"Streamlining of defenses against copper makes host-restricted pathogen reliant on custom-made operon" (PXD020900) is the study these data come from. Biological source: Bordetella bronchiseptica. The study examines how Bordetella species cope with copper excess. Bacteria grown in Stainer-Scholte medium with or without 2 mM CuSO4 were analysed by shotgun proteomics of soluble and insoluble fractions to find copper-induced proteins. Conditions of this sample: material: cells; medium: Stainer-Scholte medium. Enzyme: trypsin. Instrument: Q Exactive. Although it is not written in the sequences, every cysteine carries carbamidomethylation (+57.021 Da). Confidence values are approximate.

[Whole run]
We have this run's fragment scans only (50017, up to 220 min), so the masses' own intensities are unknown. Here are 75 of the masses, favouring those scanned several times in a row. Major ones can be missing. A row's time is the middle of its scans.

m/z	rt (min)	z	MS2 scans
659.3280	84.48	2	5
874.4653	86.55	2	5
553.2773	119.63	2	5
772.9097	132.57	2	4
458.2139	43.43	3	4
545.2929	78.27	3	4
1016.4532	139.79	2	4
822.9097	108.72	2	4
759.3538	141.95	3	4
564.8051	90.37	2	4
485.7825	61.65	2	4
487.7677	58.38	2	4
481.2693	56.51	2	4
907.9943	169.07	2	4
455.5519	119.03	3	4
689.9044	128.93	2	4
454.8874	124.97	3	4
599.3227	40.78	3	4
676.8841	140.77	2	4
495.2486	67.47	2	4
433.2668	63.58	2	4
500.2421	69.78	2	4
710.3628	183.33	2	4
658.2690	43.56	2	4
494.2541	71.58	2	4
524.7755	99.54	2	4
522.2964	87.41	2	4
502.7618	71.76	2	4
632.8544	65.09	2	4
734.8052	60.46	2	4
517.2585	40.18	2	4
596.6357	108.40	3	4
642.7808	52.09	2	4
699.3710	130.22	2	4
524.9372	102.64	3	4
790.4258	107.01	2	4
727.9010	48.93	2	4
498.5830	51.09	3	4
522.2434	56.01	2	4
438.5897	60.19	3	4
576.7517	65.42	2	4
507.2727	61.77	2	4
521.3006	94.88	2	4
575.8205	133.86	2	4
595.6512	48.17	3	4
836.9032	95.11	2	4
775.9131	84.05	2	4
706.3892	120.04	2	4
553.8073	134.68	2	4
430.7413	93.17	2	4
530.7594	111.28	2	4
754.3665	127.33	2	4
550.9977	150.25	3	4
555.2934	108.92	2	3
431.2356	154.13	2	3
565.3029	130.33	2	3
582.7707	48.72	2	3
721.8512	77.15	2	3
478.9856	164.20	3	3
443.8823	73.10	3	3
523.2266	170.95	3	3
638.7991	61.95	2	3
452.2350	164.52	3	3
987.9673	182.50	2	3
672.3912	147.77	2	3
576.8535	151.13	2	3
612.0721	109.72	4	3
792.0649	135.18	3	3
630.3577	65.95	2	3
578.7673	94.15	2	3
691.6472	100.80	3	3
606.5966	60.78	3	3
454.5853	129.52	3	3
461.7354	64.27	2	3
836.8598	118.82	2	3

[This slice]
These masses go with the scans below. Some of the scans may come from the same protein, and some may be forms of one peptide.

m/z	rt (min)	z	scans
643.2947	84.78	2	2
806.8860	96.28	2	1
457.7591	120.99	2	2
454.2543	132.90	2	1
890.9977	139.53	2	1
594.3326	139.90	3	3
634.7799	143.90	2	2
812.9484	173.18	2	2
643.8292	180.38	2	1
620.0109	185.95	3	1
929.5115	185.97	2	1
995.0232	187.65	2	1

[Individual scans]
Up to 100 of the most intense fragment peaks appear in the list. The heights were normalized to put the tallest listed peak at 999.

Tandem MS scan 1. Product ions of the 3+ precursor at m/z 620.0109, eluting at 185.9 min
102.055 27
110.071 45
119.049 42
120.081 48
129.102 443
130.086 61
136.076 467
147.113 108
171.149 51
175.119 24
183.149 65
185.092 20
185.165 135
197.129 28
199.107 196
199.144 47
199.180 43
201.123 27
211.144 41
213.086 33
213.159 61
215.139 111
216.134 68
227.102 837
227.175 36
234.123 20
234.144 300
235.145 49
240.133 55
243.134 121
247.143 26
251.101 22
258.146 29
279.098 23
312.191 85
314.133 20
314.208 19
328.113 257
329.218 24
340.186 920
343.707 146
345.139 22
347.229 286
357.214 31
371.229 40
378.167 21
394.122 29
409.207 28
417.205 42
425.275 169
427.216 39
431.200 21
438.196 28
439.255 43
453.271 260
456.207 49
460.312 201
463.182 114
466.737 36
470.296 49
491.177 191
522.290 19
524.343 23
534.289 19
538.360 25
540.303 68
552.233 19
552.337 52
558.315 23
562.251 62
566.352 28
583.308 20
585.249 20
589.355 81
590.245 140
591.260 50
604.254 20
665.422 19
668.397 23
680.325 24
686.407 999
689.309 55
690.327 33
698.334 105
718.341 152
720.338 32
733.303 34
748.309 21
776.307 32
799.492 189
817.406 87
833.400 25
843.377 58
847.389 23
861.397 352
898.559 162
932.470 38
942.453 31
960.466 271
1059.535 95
Annotation:
- y1, 147.11
- y2, 234.14
- y3, 347.23
- y4, 460.31
- y5, 589.36
- y6, 686.41
- y6^2, 343.71
- y7, 799.49
- y8, 898.56
- b2, 243.13
- b3, 371.23
- b5, 583.31
- b6, 698.33
- b7, 861.40
- b7^2, 431.20
- b8, 960.47
- b9, 1059.54
- y1-H2O, 129.10
- y1-NH3, 130.09
- y2-H2O, 216.13
- y3-H2O, 329.22
- y6-H2O, 668.40
- b6-H2O, 680.33
- b8-H2O, 942.45
- a2, 215.14
- a7, 833.40
- a8, 932.47
- internal-VV-CO, 171.15
- internal-LP-CO, 183.15
- internal-PD-CO, 185.09
- internal-VL-CO, 185.17
- internal-PE-CO, 199.11
- internal-VV, 199.14
- internal-II-CO, 199.18
- internal-IS, 201.12
- internal-LP, 211.14
- internal-PD, 213.09
- internal-VL, 213.16
- internal-PE, 227.10
- internal-II, 227.18
- internal-EK-H2O, 240.13
- internal-DY-CO, 251.10
- internal-EK, 258.15
- internal-DY, 279.10
- internal-IIS, 314.21
- internal-PDD, 328.11
- internal-LPE, 340.19
- internal-DYV, 378.17
- internal-DDY, 394.12
- internal-VLPE, 439.26
- internal-LPEI, 453.27
- internal-KPDD, 456.21
- internal-PDDY, 491.18
- internal-PEIIS, 540.30
- internal-PDDYV, 590.25
- internal-PDDYVV, 689.31
- immonium E, 102.06
- immonium Y, 136.08
Candidate peptides:
1) LEKPDDYVVLPEIISK - 99%

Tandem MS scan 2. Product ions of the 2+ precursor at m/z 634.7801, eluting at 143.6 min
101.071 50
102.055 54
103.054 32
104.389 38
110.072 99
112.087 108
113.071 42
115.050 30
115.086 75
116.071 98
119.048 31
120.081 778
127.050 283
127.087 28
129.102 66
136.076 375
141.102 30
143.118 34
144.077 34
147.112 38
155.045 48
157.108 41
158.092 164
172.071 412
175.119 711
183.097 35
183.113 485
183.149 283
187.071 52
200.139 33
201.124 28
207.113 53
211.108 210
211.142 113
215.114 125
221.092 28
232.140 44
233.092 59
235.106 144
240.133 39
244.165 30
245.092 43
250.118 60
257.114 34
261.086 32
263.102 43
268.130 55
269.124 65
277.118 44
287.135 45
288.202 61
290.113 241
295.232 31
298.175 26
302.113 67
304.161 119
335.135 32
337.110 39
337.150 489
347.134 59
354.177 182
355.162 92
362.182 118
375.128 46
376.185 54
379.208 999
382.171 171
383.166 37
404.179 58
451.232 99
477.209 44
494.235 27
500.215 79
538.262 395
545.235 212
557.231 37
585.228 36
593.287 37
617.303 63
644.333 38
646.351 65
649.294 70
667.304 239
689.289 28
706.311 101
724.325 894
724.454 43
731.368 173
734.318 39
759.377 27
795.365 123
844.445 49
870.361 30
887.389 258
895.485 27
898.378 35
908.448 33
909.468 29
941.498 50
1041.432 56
Annotation:
- y1, 175.12
- y2, 304.16
- y3, 451.23
- y4, 538.26
- y5, 667.30
- y6, 724.33
- y7, 887.39
- b2, 211.11
- b3, 268.13
- b4, 382.17
- b5, 545.24
- y1-H2O, 157.11
- y1-NH3, 158.09
- y2-NH3, 287.14
- y5-H2O, 649.29
- y6-H2O, 706.31
- y7-NH3, 870.36
- y9-NH3, 1041.43
- b3-H2O, 250.12
- b6-NH3, 585.23
- a2, 183.11
- a3, 240.13
- a4, 354.18
- internal-GN-CO, 144.08
- internal-GN, 172.07
- internal-GE, 187.07
- internal-SF-CO, 207.11
- internal-YG, 221.09
- internal-SF, 235.11
- internal-FE, 277.12
- internal-GNY, 335.14
- immonium Q, 101.07
- immonium E, 102.06
- immonium R-NH3, 112.09
- immonium F, 120.08
- immonium Y, 136.08
Candidate peptides:
1) [Gln->pyro-Glu]-QVGNYGESFER - 99%

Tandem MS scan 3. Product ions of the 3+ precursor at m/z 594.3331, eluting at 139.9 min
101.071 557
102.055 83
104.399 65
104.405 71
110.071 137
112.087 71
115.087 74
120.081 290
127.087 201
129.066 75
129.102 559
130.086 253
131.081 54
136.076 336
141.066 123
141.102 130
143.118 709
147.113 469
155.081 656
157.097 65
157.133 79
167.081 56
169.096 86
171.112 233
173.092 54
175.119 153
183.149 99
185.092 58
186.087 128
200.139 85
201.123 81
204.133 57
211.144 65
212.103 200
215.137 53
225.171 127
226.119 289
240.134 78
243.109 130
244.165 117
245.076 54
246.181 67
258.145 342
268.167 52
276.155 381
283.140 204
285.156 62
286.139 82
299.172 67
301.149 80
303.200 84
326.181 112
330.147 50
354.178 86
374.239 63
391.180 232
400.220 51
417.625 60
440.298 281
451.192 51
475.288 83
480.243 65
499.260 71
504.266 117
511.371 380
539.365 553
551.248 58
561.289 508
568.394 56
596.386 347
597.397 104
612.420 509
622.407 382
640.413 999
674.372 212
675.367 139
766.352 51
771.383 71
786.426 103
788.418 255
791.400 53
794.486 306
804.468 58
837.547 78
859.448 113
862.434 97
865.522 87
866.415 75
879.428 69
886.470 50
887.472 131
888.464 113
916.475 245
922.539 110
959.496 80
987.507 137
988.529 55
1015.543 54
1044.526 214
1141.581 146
Annotation:
- y1, 147.11
- y2, 276.16
- y3, 391.18
- y4, 504.27
- y5, 561.29
- y6, 674.37
- y7, 788.42
- y8, 859.45
- y9, 916.48
- y10, 987.51
- y11, 1044.53
- y12, 1141.58
- b4, 440.30
- b5, 539.37
- b6, 640.41
- b8, 794.49
- b9, 865.52
- b10, 922.54
- y1-H2O, 129.10
- y1-NH3, 130.09
- y2-H2O, 258.15
- y7-NH3, 771.38
- b2-NH3^2, 127.09
- b6-H2O, 622.41
- a5, 511.37
- a6, 612.42
- internal-GAG, 186.09
- internal-PGA, 226.12
- internal-GAN, 243.11
- internal-PGAG, 283.14
- internal-NLG, 285.16
- internal-GLD, 286.14
- internal-ANL, 299.17
- internal-PGAGA, 354.18
- immonium E, 102.06
- immonium R-NH3, 112.09
Candidate peptides:
1) RILGVTPGAGANLGLDEK - 99%

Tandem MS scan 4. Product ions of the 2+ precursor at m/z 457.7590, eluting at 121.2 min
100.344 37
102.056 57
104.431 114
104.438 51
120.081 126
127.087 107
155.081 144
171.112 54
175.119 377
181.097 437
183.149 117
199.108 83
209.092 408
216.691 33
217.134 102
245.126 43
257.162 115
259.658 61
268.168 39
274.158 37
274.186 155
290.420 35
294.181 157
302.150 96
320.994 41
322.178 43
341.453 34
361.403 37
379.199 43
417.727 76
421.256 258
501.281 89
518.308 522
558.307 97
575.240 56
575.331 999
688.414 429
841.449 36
Annotation:
- y1, 175.12
- y2, 274.19
- y3, 421.26
- y4, 518.31
- y4^2, 259.66
- y5, 575.33
- y6, 688.41
- y2-NH3, 257.16
- y4-NH3, 501.28
- y5-NH3, 558.31
- b2-H2O, 209.09
- b3-H2O, 322.18
- b4-H2O, 379.20
- a1, 102.06
- a2, 199.11
- internal-GP-CO, 127.09
- internal-GP, 155.08
- internal-LG, 171.11
- internal-PF-CO, 217.13
- internal-PF, 245.13
- internal-PLG, 268.17
- internal-GPF, 302.15
- immonium F, 120.08
Candidate peptides:
1) EPLGPFVR - 99%

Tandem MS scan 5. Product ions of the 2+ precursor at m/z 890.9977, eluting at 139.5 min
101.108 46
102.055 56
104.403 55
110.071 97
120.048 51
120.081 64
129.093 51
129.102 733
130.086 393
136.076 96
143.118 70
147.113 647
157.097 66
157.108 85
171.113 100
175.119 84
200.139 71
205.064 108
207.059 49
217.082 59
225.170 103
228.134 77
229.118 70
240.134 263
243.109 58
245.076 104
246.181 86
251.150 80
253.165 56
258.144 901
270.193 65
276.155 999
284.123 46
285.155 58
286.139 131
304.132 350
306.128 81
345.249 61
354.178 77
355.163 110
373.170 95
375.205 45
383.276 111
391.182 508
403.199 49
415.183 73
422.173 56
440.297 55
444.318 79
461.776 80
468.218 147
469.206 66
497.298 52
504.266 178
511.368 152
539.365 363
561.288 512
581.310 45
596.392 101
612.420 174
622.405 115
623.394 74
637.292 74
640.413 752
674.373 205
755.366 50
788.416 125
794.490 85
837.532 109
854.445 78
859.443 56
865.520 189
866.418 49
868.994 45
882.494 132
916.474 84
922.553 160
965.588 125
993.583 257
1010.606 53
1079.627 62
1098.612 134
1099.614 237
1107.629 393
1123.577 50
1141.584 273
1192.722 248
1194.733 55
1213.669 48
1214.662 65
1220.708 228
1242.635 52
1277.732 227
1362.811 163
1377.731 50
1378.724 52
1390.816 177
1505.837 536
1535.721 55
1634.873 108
Same neutral mass as scan 3, at another charge and at about the same time. The peaks in common include scan 3's y3, y4, y5, y6, y7, y8, y9 and y12.
Annotation:
- y1, 147.11
- y2, 276.16
- y3, 391.18
- y4, 504.27
- y5, 561.29
- y6, 674.37
- y7, 788.42
- y8, 859.44
- y9, 916.47
- y12, 1141.58
- y13, 1242.64
- b2, 270.19
- b3, 383.28
- b4, 440.30
- b5, 539.37
- b6, 640.41
- b8, 794.49
- b9, 865.52
- b10, 922.55
- b10^2, 461.78
- b11, 993.58
- b11^2, 497.30
- b12, 1107.63
- b13, 1220.71
- b14, 1277.73
- b15, 1390.82
- b16, 1505.84
- b17, 1634.87
- y1-H2O, 129.10
- y1-NH3, 130.09
- y2-H2O, 258.14
- y3-H2O, 373.17
- y12-H2O, 1123.58
- b2-NH3, 253.17
- b6-H2O, 622.41
- b6-NH3, 623.39
- a5, 511.37
- a6, 612.42
- a9, 837.53
- a11, 965.59
- a12, 1079.63
- a13, 1192.72
- precursor-NH3^2, 882.49
- internal-LG-CO, 143.12
- internal-LG, 171.11
- internal-NL-CO, 200.14
- internal-DE-CO, 217.08
- internal-NL, 228.13
- internal-LD, 229.12
- internal-GAN, 243.11
- internal-DE, 245.08
- internal-NLG, 285.16
- internal-GLD, 286.14
- internal-PGAGA, 354.18
- internal-GLDE, 415.18
- internal-PGAGAN, 468.22
- immonium K, 101.11
- immonium E, 102.06
Candidate peptides:
1) RILGVTPGAGANLGLDEK - 99%
Likely co-fragmented peptide: VGM[Oxidation]VYNPGEANSVVVVK, 2+, precursor 889.46. Ions: b2 157.10, y2 246.18, b3 304.13, y3 345.25, b4 403.20, y4 444.32, y11 1098.61

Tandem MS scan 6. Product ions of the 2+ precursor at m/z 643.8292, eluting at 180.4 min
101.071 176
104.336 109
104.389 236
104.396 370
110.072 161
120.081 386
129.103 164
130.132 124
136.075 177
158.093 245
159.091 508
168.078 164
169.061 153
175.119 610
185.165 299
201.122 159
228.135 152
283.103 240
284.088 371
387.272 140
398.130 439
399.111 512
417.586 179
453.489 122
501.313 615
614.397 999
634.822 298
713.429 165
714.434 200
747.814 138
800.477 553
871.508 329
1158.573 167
Annotation:
- y1, 175.12
- y3, 387.27
- y4, 501.31
- y5, 614.40
- y6, 800.48
- y7, 871.51
- y10, 1158.57
- b2-H2O, 168.08
- b2-NH3, 169.06
- b3-H2O, 283.10
- b3-NH3, 284.09
- b4-H2O, 398.13
- b4-NH3, 399.11
- a1, 101.07
- a2, 158.09
- precursor-H2O^2, 634.82
- internal-LN, 228.14
- immonium W, 159.09
Candidate peptides:
1) QGDDAWLNIVR - 99%

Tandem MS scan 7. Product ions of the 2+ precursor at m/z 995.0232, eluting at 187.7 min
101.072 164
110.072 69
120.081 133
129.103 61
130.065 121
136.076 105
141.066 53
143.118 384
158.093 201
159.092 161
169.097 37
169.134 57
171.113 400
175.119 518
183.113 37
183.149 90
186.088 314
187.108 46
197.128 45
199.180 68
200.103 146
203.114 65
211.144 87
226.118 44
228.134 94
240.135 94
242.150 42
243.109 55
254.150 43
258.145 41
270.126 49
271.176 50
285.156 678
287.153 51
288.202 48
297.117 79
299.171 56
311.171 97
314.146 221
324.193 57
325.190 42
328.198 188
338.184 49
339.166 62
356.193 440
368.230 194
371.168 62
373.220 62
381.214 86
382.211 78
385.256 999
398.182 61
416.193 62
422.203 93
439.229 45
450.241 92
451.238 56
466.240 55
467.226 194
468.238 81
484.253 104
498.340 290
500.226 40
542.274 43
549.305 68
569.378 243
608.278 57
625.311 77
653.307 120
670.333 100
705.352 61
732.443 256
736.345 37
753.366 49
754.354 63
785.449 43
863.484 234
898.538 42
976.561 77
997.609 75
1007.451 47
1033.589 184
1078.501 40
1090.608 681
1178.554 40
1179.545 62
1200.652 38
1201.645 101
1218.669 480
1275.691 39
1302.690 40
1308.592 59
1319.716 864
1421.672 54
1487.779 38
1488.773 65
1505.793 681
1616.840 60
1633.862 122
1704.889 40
Annotation:
- y1, 175.12
- y2, 288.20
- y3, 385.26
- y4, 498.34
- y5, 569.38
- y6, 732.44
- y7, 863.48
- y8, 976.56
- y9, 1033.59
- y10, 1090.61
- y11, 1218.67
- y12, 1319.72
- y13, 1505.79
- y14, 1633.86
- y15, 1704.89
- b2, 171.11
- b3, 285.16
- b4, 356.19
- b5, 484.25
- b6, 670.33
- y1-NH3, 158.09
- y2-NH3, 271.18
- y3-NH3, 368.23
- y11-NH3, 1201.65
- y12-NH3, 1302.69
- y13-H2O, 1487.78
- y13-NH3, 1488.77
- y14-NH3, 1616.84
- b4-H2O, 338.18
- b4-NH3, 339.17
- b5-H2O, 466.24
- b5-NH3, 467.23
- b6-NH3, 653.31
- b7-H2O, 753.37
- b7-NH3, 754.35
- a2, 143.12
- a4, 328.20
- internal-LP-CO, 183.15
- internal-NA, 186.09
- internal-AQ, 200.10
- internal-LP, 211.14
- internal-LN, 228.13
- internal-QGG, 243.11
- internal-LNA, 299.17
- internal-NAQ, 314.15
- internal-QWT-H2O, 398.18
- internal-QWT, 416.19
- internal-NAQW, 500.23
- immonium Q, 101.07
- immonium Y, 136.08
- immonium W, 159.09
Candidate peptides:
1) GLNAQWTQGGLMYALPIR - 99%

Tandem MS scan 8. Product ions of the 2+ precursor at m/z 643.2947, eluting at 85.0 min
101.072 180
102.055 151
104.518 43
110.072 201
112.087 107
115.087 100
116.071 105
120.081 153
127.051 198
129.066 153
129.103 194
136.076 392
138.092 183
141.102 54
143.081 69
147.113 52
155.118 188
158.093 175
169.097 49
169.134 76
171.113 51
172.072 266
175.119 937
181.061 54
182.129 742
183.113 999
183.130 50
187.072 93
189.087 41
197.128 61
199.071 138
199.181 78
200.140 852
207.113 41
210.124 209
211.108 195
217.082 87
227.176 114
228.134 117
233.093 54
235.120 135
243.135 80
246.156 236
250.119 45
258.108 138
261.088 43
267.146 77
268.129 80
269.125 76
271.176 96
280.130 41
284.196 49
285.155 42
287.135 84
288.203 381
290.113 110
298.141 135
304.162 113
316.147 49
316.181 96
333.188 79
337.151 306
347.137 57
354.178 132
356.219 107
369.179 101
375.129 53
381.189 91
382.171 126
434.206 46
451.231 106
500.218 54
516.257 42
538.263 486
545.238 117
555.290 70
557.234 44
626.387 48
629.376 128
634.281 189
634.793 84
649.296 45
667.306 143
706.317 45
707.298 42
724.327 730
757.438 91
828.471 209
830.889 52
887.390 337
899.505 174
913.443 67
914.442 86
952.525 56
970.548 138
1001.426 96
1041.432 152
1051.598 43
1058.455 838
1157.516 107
Against scan 2, this peptide measures about 17.03 Da heavier. Shared peaks include scan 2's y1, y2, y3, y4, y5, y6 and y7. Moved by the same mass: that scan's b2 to 228.13, b3 to 285.16.
Annotation:
- y1, 175.12
- y2, 304.16
- y3, 451.23
- y4, 538.26
- y5, 667.31
- y6, 724.33
- y7, 887.39
- y8, 1001.43
- y9, 1058.46
- y10, 1157.52
- b2, 228.13
- b3, 285.16
- y1-NH3, 158.09
- y2-NH3, 287.14
- y3-NH3, 434.21
- y5-H2O, 649.30
- y6-H2O, 706.32
- y6-NH3, 707.30
- y9-NH3, 1041.43
- b2-H2O, 210.12
- b2-NH3, 211.11
- b3-H2O, 267.15
- b3-NH3, 268.13
- b4-H2O, 381.19
- b4-NH3, 382.17
- b5-NH3, 545.24
- a1, 101.07
- a2, 200.14
- internal-GN, 172.07
- internal-GE, 187.07
- internal-ES-CO, 189.09
- internal-ES-H2O, 199.07
- internal-ES, 217.08
- immonium E, 102.06
- immonium R-NH3, 112.09
- immonium F, 120.08
- immonium Y, 136.08
Candidate peptides:
1) QVGNYGESFER - 99%

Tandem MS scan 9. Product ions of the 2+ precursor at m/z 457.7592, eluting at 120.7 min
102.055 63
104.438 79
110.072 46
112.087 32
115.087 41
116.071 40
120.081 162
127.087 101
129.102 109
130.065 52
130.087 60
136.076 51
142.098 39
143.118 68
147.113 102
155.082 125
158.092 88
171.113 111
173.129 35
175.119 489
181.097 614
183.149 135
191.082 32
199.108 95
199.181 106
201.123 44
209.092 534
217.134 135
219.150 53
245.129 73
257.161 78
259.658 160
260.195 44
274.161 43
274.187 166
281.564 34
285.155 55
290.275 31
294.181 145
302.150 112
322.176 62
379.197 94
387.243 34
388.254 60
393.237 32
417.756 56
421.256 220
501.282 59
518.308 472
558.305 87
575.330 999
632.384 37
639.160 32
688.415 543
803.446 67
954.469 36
Same precursor as scan 4. Recurring here: that scan's y1, y2, y3, y4, y4^2, y5 and y6.
Annotation:
- y1, 175.12
- y2, 274.19
- y3, 421.26
- y4, 518.31
- y4^2, 259.66
- y5, 575.33
- y6, 688.42
- y7^2, 393.24
- y1-NH3, 158.09
- y2-NH3, 257.16
- y4-NH3, 501.28
- y5-NH3, 558.31
- b2-H2O, 209.09
- b3-H2O, 322.18
- b4-H2O, 379.20
- a1, 102.06
- a2, 199.11
- internal-GP-CO, 127.09
- internal-LG-CO, 143.12
- internal-GP, 155.08
- internal-LG, 171.11
- internal-PF-CO, 217.13
- internal-PF, 245.13
- internal-GPF, 302.15
- immonium R-NH3, 112.09
- immonium F, 120.08
Candidate peptides:
1) EPLGPFVR - 99%

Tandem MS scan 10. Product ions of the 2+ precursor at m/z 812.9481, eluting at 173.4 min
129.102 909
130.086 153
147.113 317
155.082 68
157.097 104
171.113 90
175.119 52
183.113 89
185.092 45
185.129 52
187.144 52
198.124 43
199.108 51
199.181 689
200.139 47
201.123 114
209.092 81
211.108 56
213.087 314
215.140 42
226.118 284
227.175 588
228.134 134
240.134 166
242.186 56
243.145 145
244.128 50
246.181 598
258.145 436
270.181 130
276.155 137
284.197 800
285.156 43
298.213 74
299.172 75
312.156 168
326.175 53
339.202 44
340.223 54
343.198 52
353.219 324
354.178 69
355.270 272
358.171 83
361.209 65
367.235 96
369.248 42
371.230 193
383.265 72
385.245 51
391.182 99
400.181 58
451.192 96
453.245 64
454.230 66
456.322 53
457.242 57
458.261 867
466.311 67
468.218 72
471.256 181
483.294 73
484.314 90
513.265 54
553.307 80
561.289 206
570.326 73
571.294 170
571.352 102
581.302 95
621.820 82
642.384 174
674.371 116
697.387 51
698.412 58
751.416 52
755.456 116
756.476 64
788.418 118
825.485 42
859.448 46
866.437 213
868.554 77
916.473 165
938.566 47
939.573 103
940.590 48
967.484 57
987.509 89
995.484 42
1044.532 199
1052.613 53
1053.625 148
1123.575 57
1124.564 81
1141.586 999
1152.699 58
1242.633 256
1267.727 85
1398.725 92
Compared with scan 3, the neutral mass is about 156.10 Da lighter. Shared peaks include that scan's y5, y6, y7, y8, y9, y10, y11 and y12. Shifted by that mass: scan 3's b4 to 284.20 (b3 here), b5 to 383.27 (b4 here), b6 to 484.31 (b5 here).
Annotation:
- y1, 147.11
- y2, 276.16
- y3, 391.18
- y5, 561.29
- y6, 674.37
- y7, 788.42
- y8, 859.45
- y9, 916.47
- y10, 987.51
- y11, 1044.53
- y12, 1141.59
- y12^2, 571.29
- y13, 1242.63
- y13^2, 621.82
- y15, 1398.73
- b2, 227.18
- b3, 284.20
- b4, 383.27
- b5, 484.31
- y1-H2O, 129.10
- y1-NH3, 130.09
- y2-H2O, 258.15
- y12-H2O, 1123.58
- y12-NH3, 1124.56
- a2, 199.18
- a4, 355.27
- a5, 456.32
- internal-PG, 155.08
- internal-GV, 157.10
- internal-LG, 171.11
- internal-VT-H2O, 183.11
- internal-TP, 199.11
- internal-VT, 201.12
- internal-PGA, 226.12
- internal-LGV, 270.18
- internal-NLG, 285.16
- internal-ANL, 299.17
- internal-PGAGA, 354.18
- internal-LGVT, 371.23
- internal-PGAGAN, 468.22
Candidate peptides:
1) ILGVTPGAGANLGLDEK - 99%
Likely co-fragmented peptide: INKDVNALLALPDVK, 2+, precursor 811.98. Ions: b2 228.13, y2 246.18, y3 361.21, y4 458.26, b4 471.26, b5 570.33, y6 642.38, y8 868.55, b10 1052.61, y10 1053.63, y11 1152.70, y12 1267.73

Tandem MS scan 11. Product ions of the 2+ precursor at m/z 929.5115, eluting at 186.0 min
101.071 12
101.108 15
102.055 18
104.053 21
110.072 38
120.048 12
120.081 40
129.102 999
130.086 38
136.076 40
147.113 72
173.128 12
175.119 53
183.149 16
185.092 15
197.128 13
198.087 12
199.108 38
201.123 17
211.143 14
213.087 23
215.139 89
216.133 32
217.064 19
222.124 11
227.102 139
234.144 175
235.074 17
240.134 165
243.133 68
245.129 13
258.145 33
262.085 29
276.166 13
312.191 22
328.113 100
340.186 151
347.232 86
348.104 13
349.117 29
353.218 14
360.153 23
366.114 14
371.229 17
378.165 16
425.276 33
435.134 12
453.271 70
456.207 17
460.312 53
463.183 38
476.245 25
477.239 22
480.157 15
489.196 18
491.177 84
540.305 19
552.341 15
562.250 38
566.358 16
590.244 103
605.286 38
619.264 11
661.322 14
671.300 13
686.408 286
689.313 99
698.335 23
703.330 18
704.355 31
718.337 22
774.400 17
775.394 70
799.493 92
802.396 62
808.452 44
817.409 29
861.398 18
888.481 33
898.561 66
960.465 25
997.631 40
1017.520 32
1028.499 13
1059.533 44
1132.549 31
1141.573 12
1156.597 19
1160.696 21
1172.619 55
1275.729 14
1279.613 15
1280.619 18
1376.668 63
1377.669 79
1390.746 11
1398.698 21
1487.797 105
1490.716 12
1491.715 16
Same neutral mass as scan 1, in a different charge state and at about the same time. Recurring here: scan 1's b9, y1, y2, y3, y4, y6, y7 and y8.
Annotation:
- y1, 147.11
- y2, 234.14
- y3, 347.23
- y4, 460.31
- y6, 686.41
- y7, 799.49
- y8, 898.56
- y9, 997.63
- y10, 1160.70
- y11, 1275.73
- y12, 1390.75
- y13, 1487.80
- y14^2, 808.45
- b2, 243.13
- b3, 371.23
- b6, 698.34
- b7, 861.40
- b8, 960.47
- b9, 1059.53
- b10, 1172.62
- y1-H2O, 129.10
- y1-NH3, 130.09
- y2-H2O, 216.13
- b3-H2O, 353.22
- a2, 215.14
- internal-PDD, 328.11
- internal-LPE, 340.19
- internal-DYV, 378.17
- internal-LPEI, 453.27
- internal-KPDD, 456.21
- internal-PDDY, 491.18
- internal-PEIIS, 540.31
- internal-PDDYV, 590.24
- internal-PDDYVV, 689.31
- immonium K, 101.11
- immonium E, 102.06
- immonium Y, 136.08
Candidate peptides:
1) LEKPDDYVVLPEIISK - 99%
Likely co-fragmented peptide: M[Oxidation]SMNPFDEIAVEEATR, 2+, precursor 928.41. Ions: y1 175.12, b2 235.07, y2 276.17, b3 366.11, y4 476.25, b4 480.16, y5 605.29, y6 704.36, y7 775.39, y8 888.48, y9 1017.52, y10 1132.55, y11 1279.61, y12 1376.67, y13 1490.72

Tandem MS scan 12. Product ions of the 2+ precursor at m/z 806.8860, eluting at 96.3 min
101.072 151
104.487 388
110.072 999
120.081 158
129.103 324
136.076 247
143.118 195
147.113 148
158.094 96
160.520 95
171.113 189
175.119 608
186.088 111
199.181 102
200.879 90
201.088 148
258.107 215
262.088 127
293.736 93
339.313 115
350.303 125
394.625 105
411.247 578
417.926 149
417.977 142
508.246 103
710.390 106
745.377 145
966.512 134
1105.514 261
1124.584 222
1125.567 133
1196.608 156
Annotation:
- y1, 175.12
- y6, 745.38
- y9, 1105.51
- b2, 201.09
- b3, 258.11
- b5, 508.25
- y1-NH3, 158.09
- immonium Q, 101.07
- immonium H, 110.07
Candidate peptides:
1) AEGLHTCVQAAWNR - 90%
Likely co-fragmented peptide: GLSSAASAANAAIDHVR, 2+, precursor 805.92. Ions: b2 171.11, y3 411.25, y6 710.39, y9 966.51, y11 1124.58

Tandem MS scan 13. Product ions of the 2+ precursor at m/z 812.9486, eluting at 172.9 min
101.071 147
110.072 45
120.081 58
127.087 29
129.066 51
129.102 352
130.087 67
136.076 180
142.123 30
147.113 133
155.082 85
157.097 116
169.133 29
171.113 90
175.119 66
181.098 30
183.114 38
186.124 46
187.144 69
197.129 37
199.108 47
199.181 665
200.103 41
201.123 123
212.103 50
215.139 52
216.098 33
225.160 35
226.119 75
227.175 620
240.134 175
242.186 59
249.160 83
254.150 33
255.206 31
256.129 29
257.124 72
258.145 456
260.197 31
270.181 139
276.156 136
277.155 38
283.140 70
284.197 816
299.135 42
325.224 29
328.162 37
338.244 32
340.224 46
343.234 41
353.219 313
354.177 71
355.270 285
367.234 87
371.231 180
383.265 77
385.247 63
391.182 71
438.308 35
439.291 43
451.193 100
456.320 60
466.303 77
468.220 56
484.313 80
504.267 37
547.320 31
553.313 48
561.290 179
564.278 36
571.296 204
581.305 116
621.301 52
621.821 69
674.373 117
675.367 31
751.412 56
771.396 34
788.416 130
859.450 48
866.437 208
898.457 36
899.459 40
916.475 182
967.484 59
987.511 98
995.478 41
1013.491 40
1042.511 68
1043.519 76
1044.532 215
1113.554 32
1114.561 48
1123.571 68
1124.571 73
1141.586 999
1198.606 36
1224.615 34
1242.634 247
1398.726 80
The same precursor as scan 10. Recurring here: that scan's y9, y10, y11, y12, y12^2, y13, y13^2 and y15.
Annotation:
- y1, 147.11
- y2, 276.16
- y3, 391.18
- y4, 504.27
- y5, 561.29
- y6, 674.37
- y7, 788.42
- y8, 859.45
- y9, 916.48
- y10, 987.51
- y11, 1044.53
- y12, 1141.59
- y12^2, 571.30
- y13, 1242.63
- y13^2, 621.82
- y15, 1398.73
- b2, 227.18
- b3, 284.20
- b4, 383.27
- b5, 484.31
- y1-H2O, 129.10
- y1-NH3, 130.09
- y2-H2O, 258.15
- y7-NH3, 771.40
- y9-H2O, 898.46
- y12-H2O, 1123.57
- y13-H2O, 1224.62
- b5-H2O, 466.30
- a2, 199.18
- a4, 355.27
- a5, 456.32
- internal-GA-CO, 101.07
- internal-PG-CO, 127.09
- internal-GA, 129.07
- internal-PG, 155.08
- internal-GV, 157.10
- internal-LG, 171.11
- internal-TP-H2O, 181.10
- internal-VT-H2O, 183.11
- internal-TP, 199.11
- internal-AGA, 200.10
- internal-VT, 201.12
- internal-PGA, 226.12
- internal-TPG, 256.13
- internal-GAGA, 257.12
- internal-LGV, 270.18
- internal-PGAG, 283.14
- internal-PGAGA, 354.18
- internal-LGVT, 371.23
- internal-PGAGAN, 468.22
- y9-H2O M+1, 899.46
- y12-H2O M+1, 1124.57
Candidate peptides:
1) ILGVTPGAGANLGLDEK - 99%

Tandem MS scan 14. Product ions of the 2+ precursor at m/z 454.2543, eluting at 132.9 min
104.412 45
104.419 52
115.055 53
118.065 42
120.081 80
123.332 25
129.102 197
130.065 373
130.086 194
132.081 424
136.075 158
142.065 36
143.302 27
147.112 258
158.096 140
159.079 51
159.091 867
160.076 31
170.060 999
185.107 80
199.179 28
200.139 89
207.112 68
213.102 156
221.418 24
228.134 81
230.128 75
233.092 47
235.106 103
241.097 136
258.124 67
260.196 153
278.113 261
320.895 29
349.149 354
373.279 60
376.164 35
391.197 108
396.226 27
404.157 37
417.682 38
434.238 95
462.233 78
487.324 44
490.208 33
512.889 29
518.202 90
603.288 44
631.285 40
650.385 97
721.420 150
Annotation:
- y1, 147.11
- y2, 260.20
- y3, 373.28
- y4, 487.32
- y5, 650.39
- y6, 721.42
- b2, 258.12
- y1-H2O, 129.10
- y1-NH3, 130.09
- b4-NH3, 518.20
- b5-NH3, 631.29
- a2, 230.13
- internal-AYN, 349.15
- internal-YNI, 391.20
- internal-AYNI, 462.23
- immonium Y, 136.08
- immonium W, 159.09
Candidate peptides:
1) WAYNIIK - 99%

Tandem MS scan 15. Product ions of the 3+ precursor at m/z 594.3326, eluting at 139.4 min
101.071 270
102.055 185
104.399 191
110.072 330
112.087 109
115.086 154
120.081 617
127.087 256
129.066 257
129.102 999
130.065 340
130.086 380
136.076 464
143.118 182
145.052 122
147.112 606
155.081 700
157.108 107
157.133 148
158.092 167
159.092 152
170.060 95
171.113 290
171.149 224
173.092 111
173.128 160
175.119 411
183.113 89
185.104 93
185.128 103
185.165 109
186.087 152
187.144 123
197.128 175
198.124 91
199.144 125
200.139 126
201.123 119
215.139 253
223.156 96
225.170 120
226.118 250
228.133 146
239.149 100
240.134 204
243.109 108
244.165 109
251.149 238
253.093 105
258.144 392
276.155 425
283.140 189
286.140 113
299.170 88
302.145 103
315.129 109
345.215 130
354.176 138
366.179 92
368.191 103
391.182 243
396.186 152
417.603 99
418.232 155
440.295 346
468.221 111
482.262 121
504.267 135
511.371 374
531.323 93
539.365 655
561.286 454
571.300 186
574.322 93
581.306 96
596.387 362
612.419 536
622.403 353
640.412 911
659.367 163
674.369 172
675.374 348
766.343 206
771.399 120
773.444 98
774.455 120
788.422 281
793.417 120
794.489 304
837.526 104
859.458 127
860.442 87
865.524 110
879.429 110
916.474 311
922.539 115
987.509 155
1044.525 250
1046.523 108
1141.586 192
Same precursor as scan 3. Recurring here: scan 3's y5, y6, y7, y8, y9, y10, y11 and y12.
Annotation:
- y1, 147.11
- y2, 276.16
- y3, 391.18
- y4, 504.27
- y5, 561.29
- y6, 674.37
- y7, 788.42
- y8, 859.46
- y9, 916.47
- y10, 987.51
- y11, 1044.53
- y12, 1141.59
- y12^2, 571.30
- b4, 440.30
- b5, 539.37
- b6, 640.41
- b8, 794.49
- b9, 865.52
- b10, 922.54
- y1-H2O, 129.10
- y1-NH3, 130.09
- y2-H2O, 258.14
- y7-NH3, 771.40
- b2-NH3^2, 127.09
- b6-H2O, 622.40
- a5, 511.37
- a6, 612.42
- a9, 837.53
- internal-GAG, 186.09
- internal-PGA, 226.12
- internal-GAN, 243.11
- internal-PGAG, 283.14
- internal-GLD, 286.14
- internal-ANL, 299.17
- internal-PGAGA, 354.18
- internal-PGAGAN, 468.22
- immonium E, 102.06
- immonium R-NH3, 112.09
Candidate peptides:
1) RILGVTPGAGANLGLDEK - 99%

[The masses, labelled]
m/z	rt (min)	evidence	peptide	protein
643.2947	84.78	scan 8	QVGNYGESFER	General L-amino acid-binding periplasmic protein AapJ (A0ABR4RH99)
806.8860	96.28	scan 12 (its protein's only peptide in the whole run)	AEGLHTCVQAAWNR	Nitroreductase family protein (A0ABR4R887) (rests on one peptide)
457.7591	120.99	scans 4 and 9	EPLGPFVR	General L-amino acid-binding periplasmic protein AapJ (A0ABR4RH99)
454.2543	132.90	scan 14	WAYNIIK	General L-amino acid-binding periplasmic protein AapJ (A0ABR4RH99)
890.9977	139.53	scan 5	RILGVTPGAGANLGLDEK	General L-amino acid-binding periplasmic protein AapJ (A0ABR4RH99)
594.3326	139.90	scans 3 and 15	RILGVTPGAGANLGLDEK	General L-amino acid-binding periplasmic protein AapJ (A0ABR4RH99)
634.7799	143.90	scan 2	[Gln->pyro-Glu]-QVGNYGESFER	General L-amino acid-binding periplasmic protein AapJ (A0ABR4RH99)
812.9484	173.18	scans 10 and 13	ILGVTPGAGANLGLDEK	General L-amino acid-binding periplasmic protein AapJ (A0ABR4RH99)
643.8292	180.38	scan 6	QGDDAWLNIVR	General L-amino acid-binding periplasmic protein AapJ (A0ABR4RH99)
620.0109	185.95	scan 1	LEKPDDYVVLPEIISK	General L-amino acid-binding periplasmic protein AapJ (A0ABR4RH99)
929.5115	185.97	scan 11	LEKPDDYVVLPEIISK	General L-amino acid-binding periplasmic protein AapJ (A0ABR4RH99)
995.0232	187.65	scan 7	GLNAQWTQGGLMYALPIR	General L-amino acid-binding periplasmic protein AapJ (A0ABR4RH99)

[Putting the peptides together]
- Scans 1, 2, 3, 4, 5, 6, 7, 8, 9, 10, 11, 13, 14 and 15: 8 peptides of General L-amino acid-binding periplasmic protein AapJ (aapJ_3, A0ABR4RH99). These scans cover residues 207-241, 273-308 and 321-338 of its 338 residues.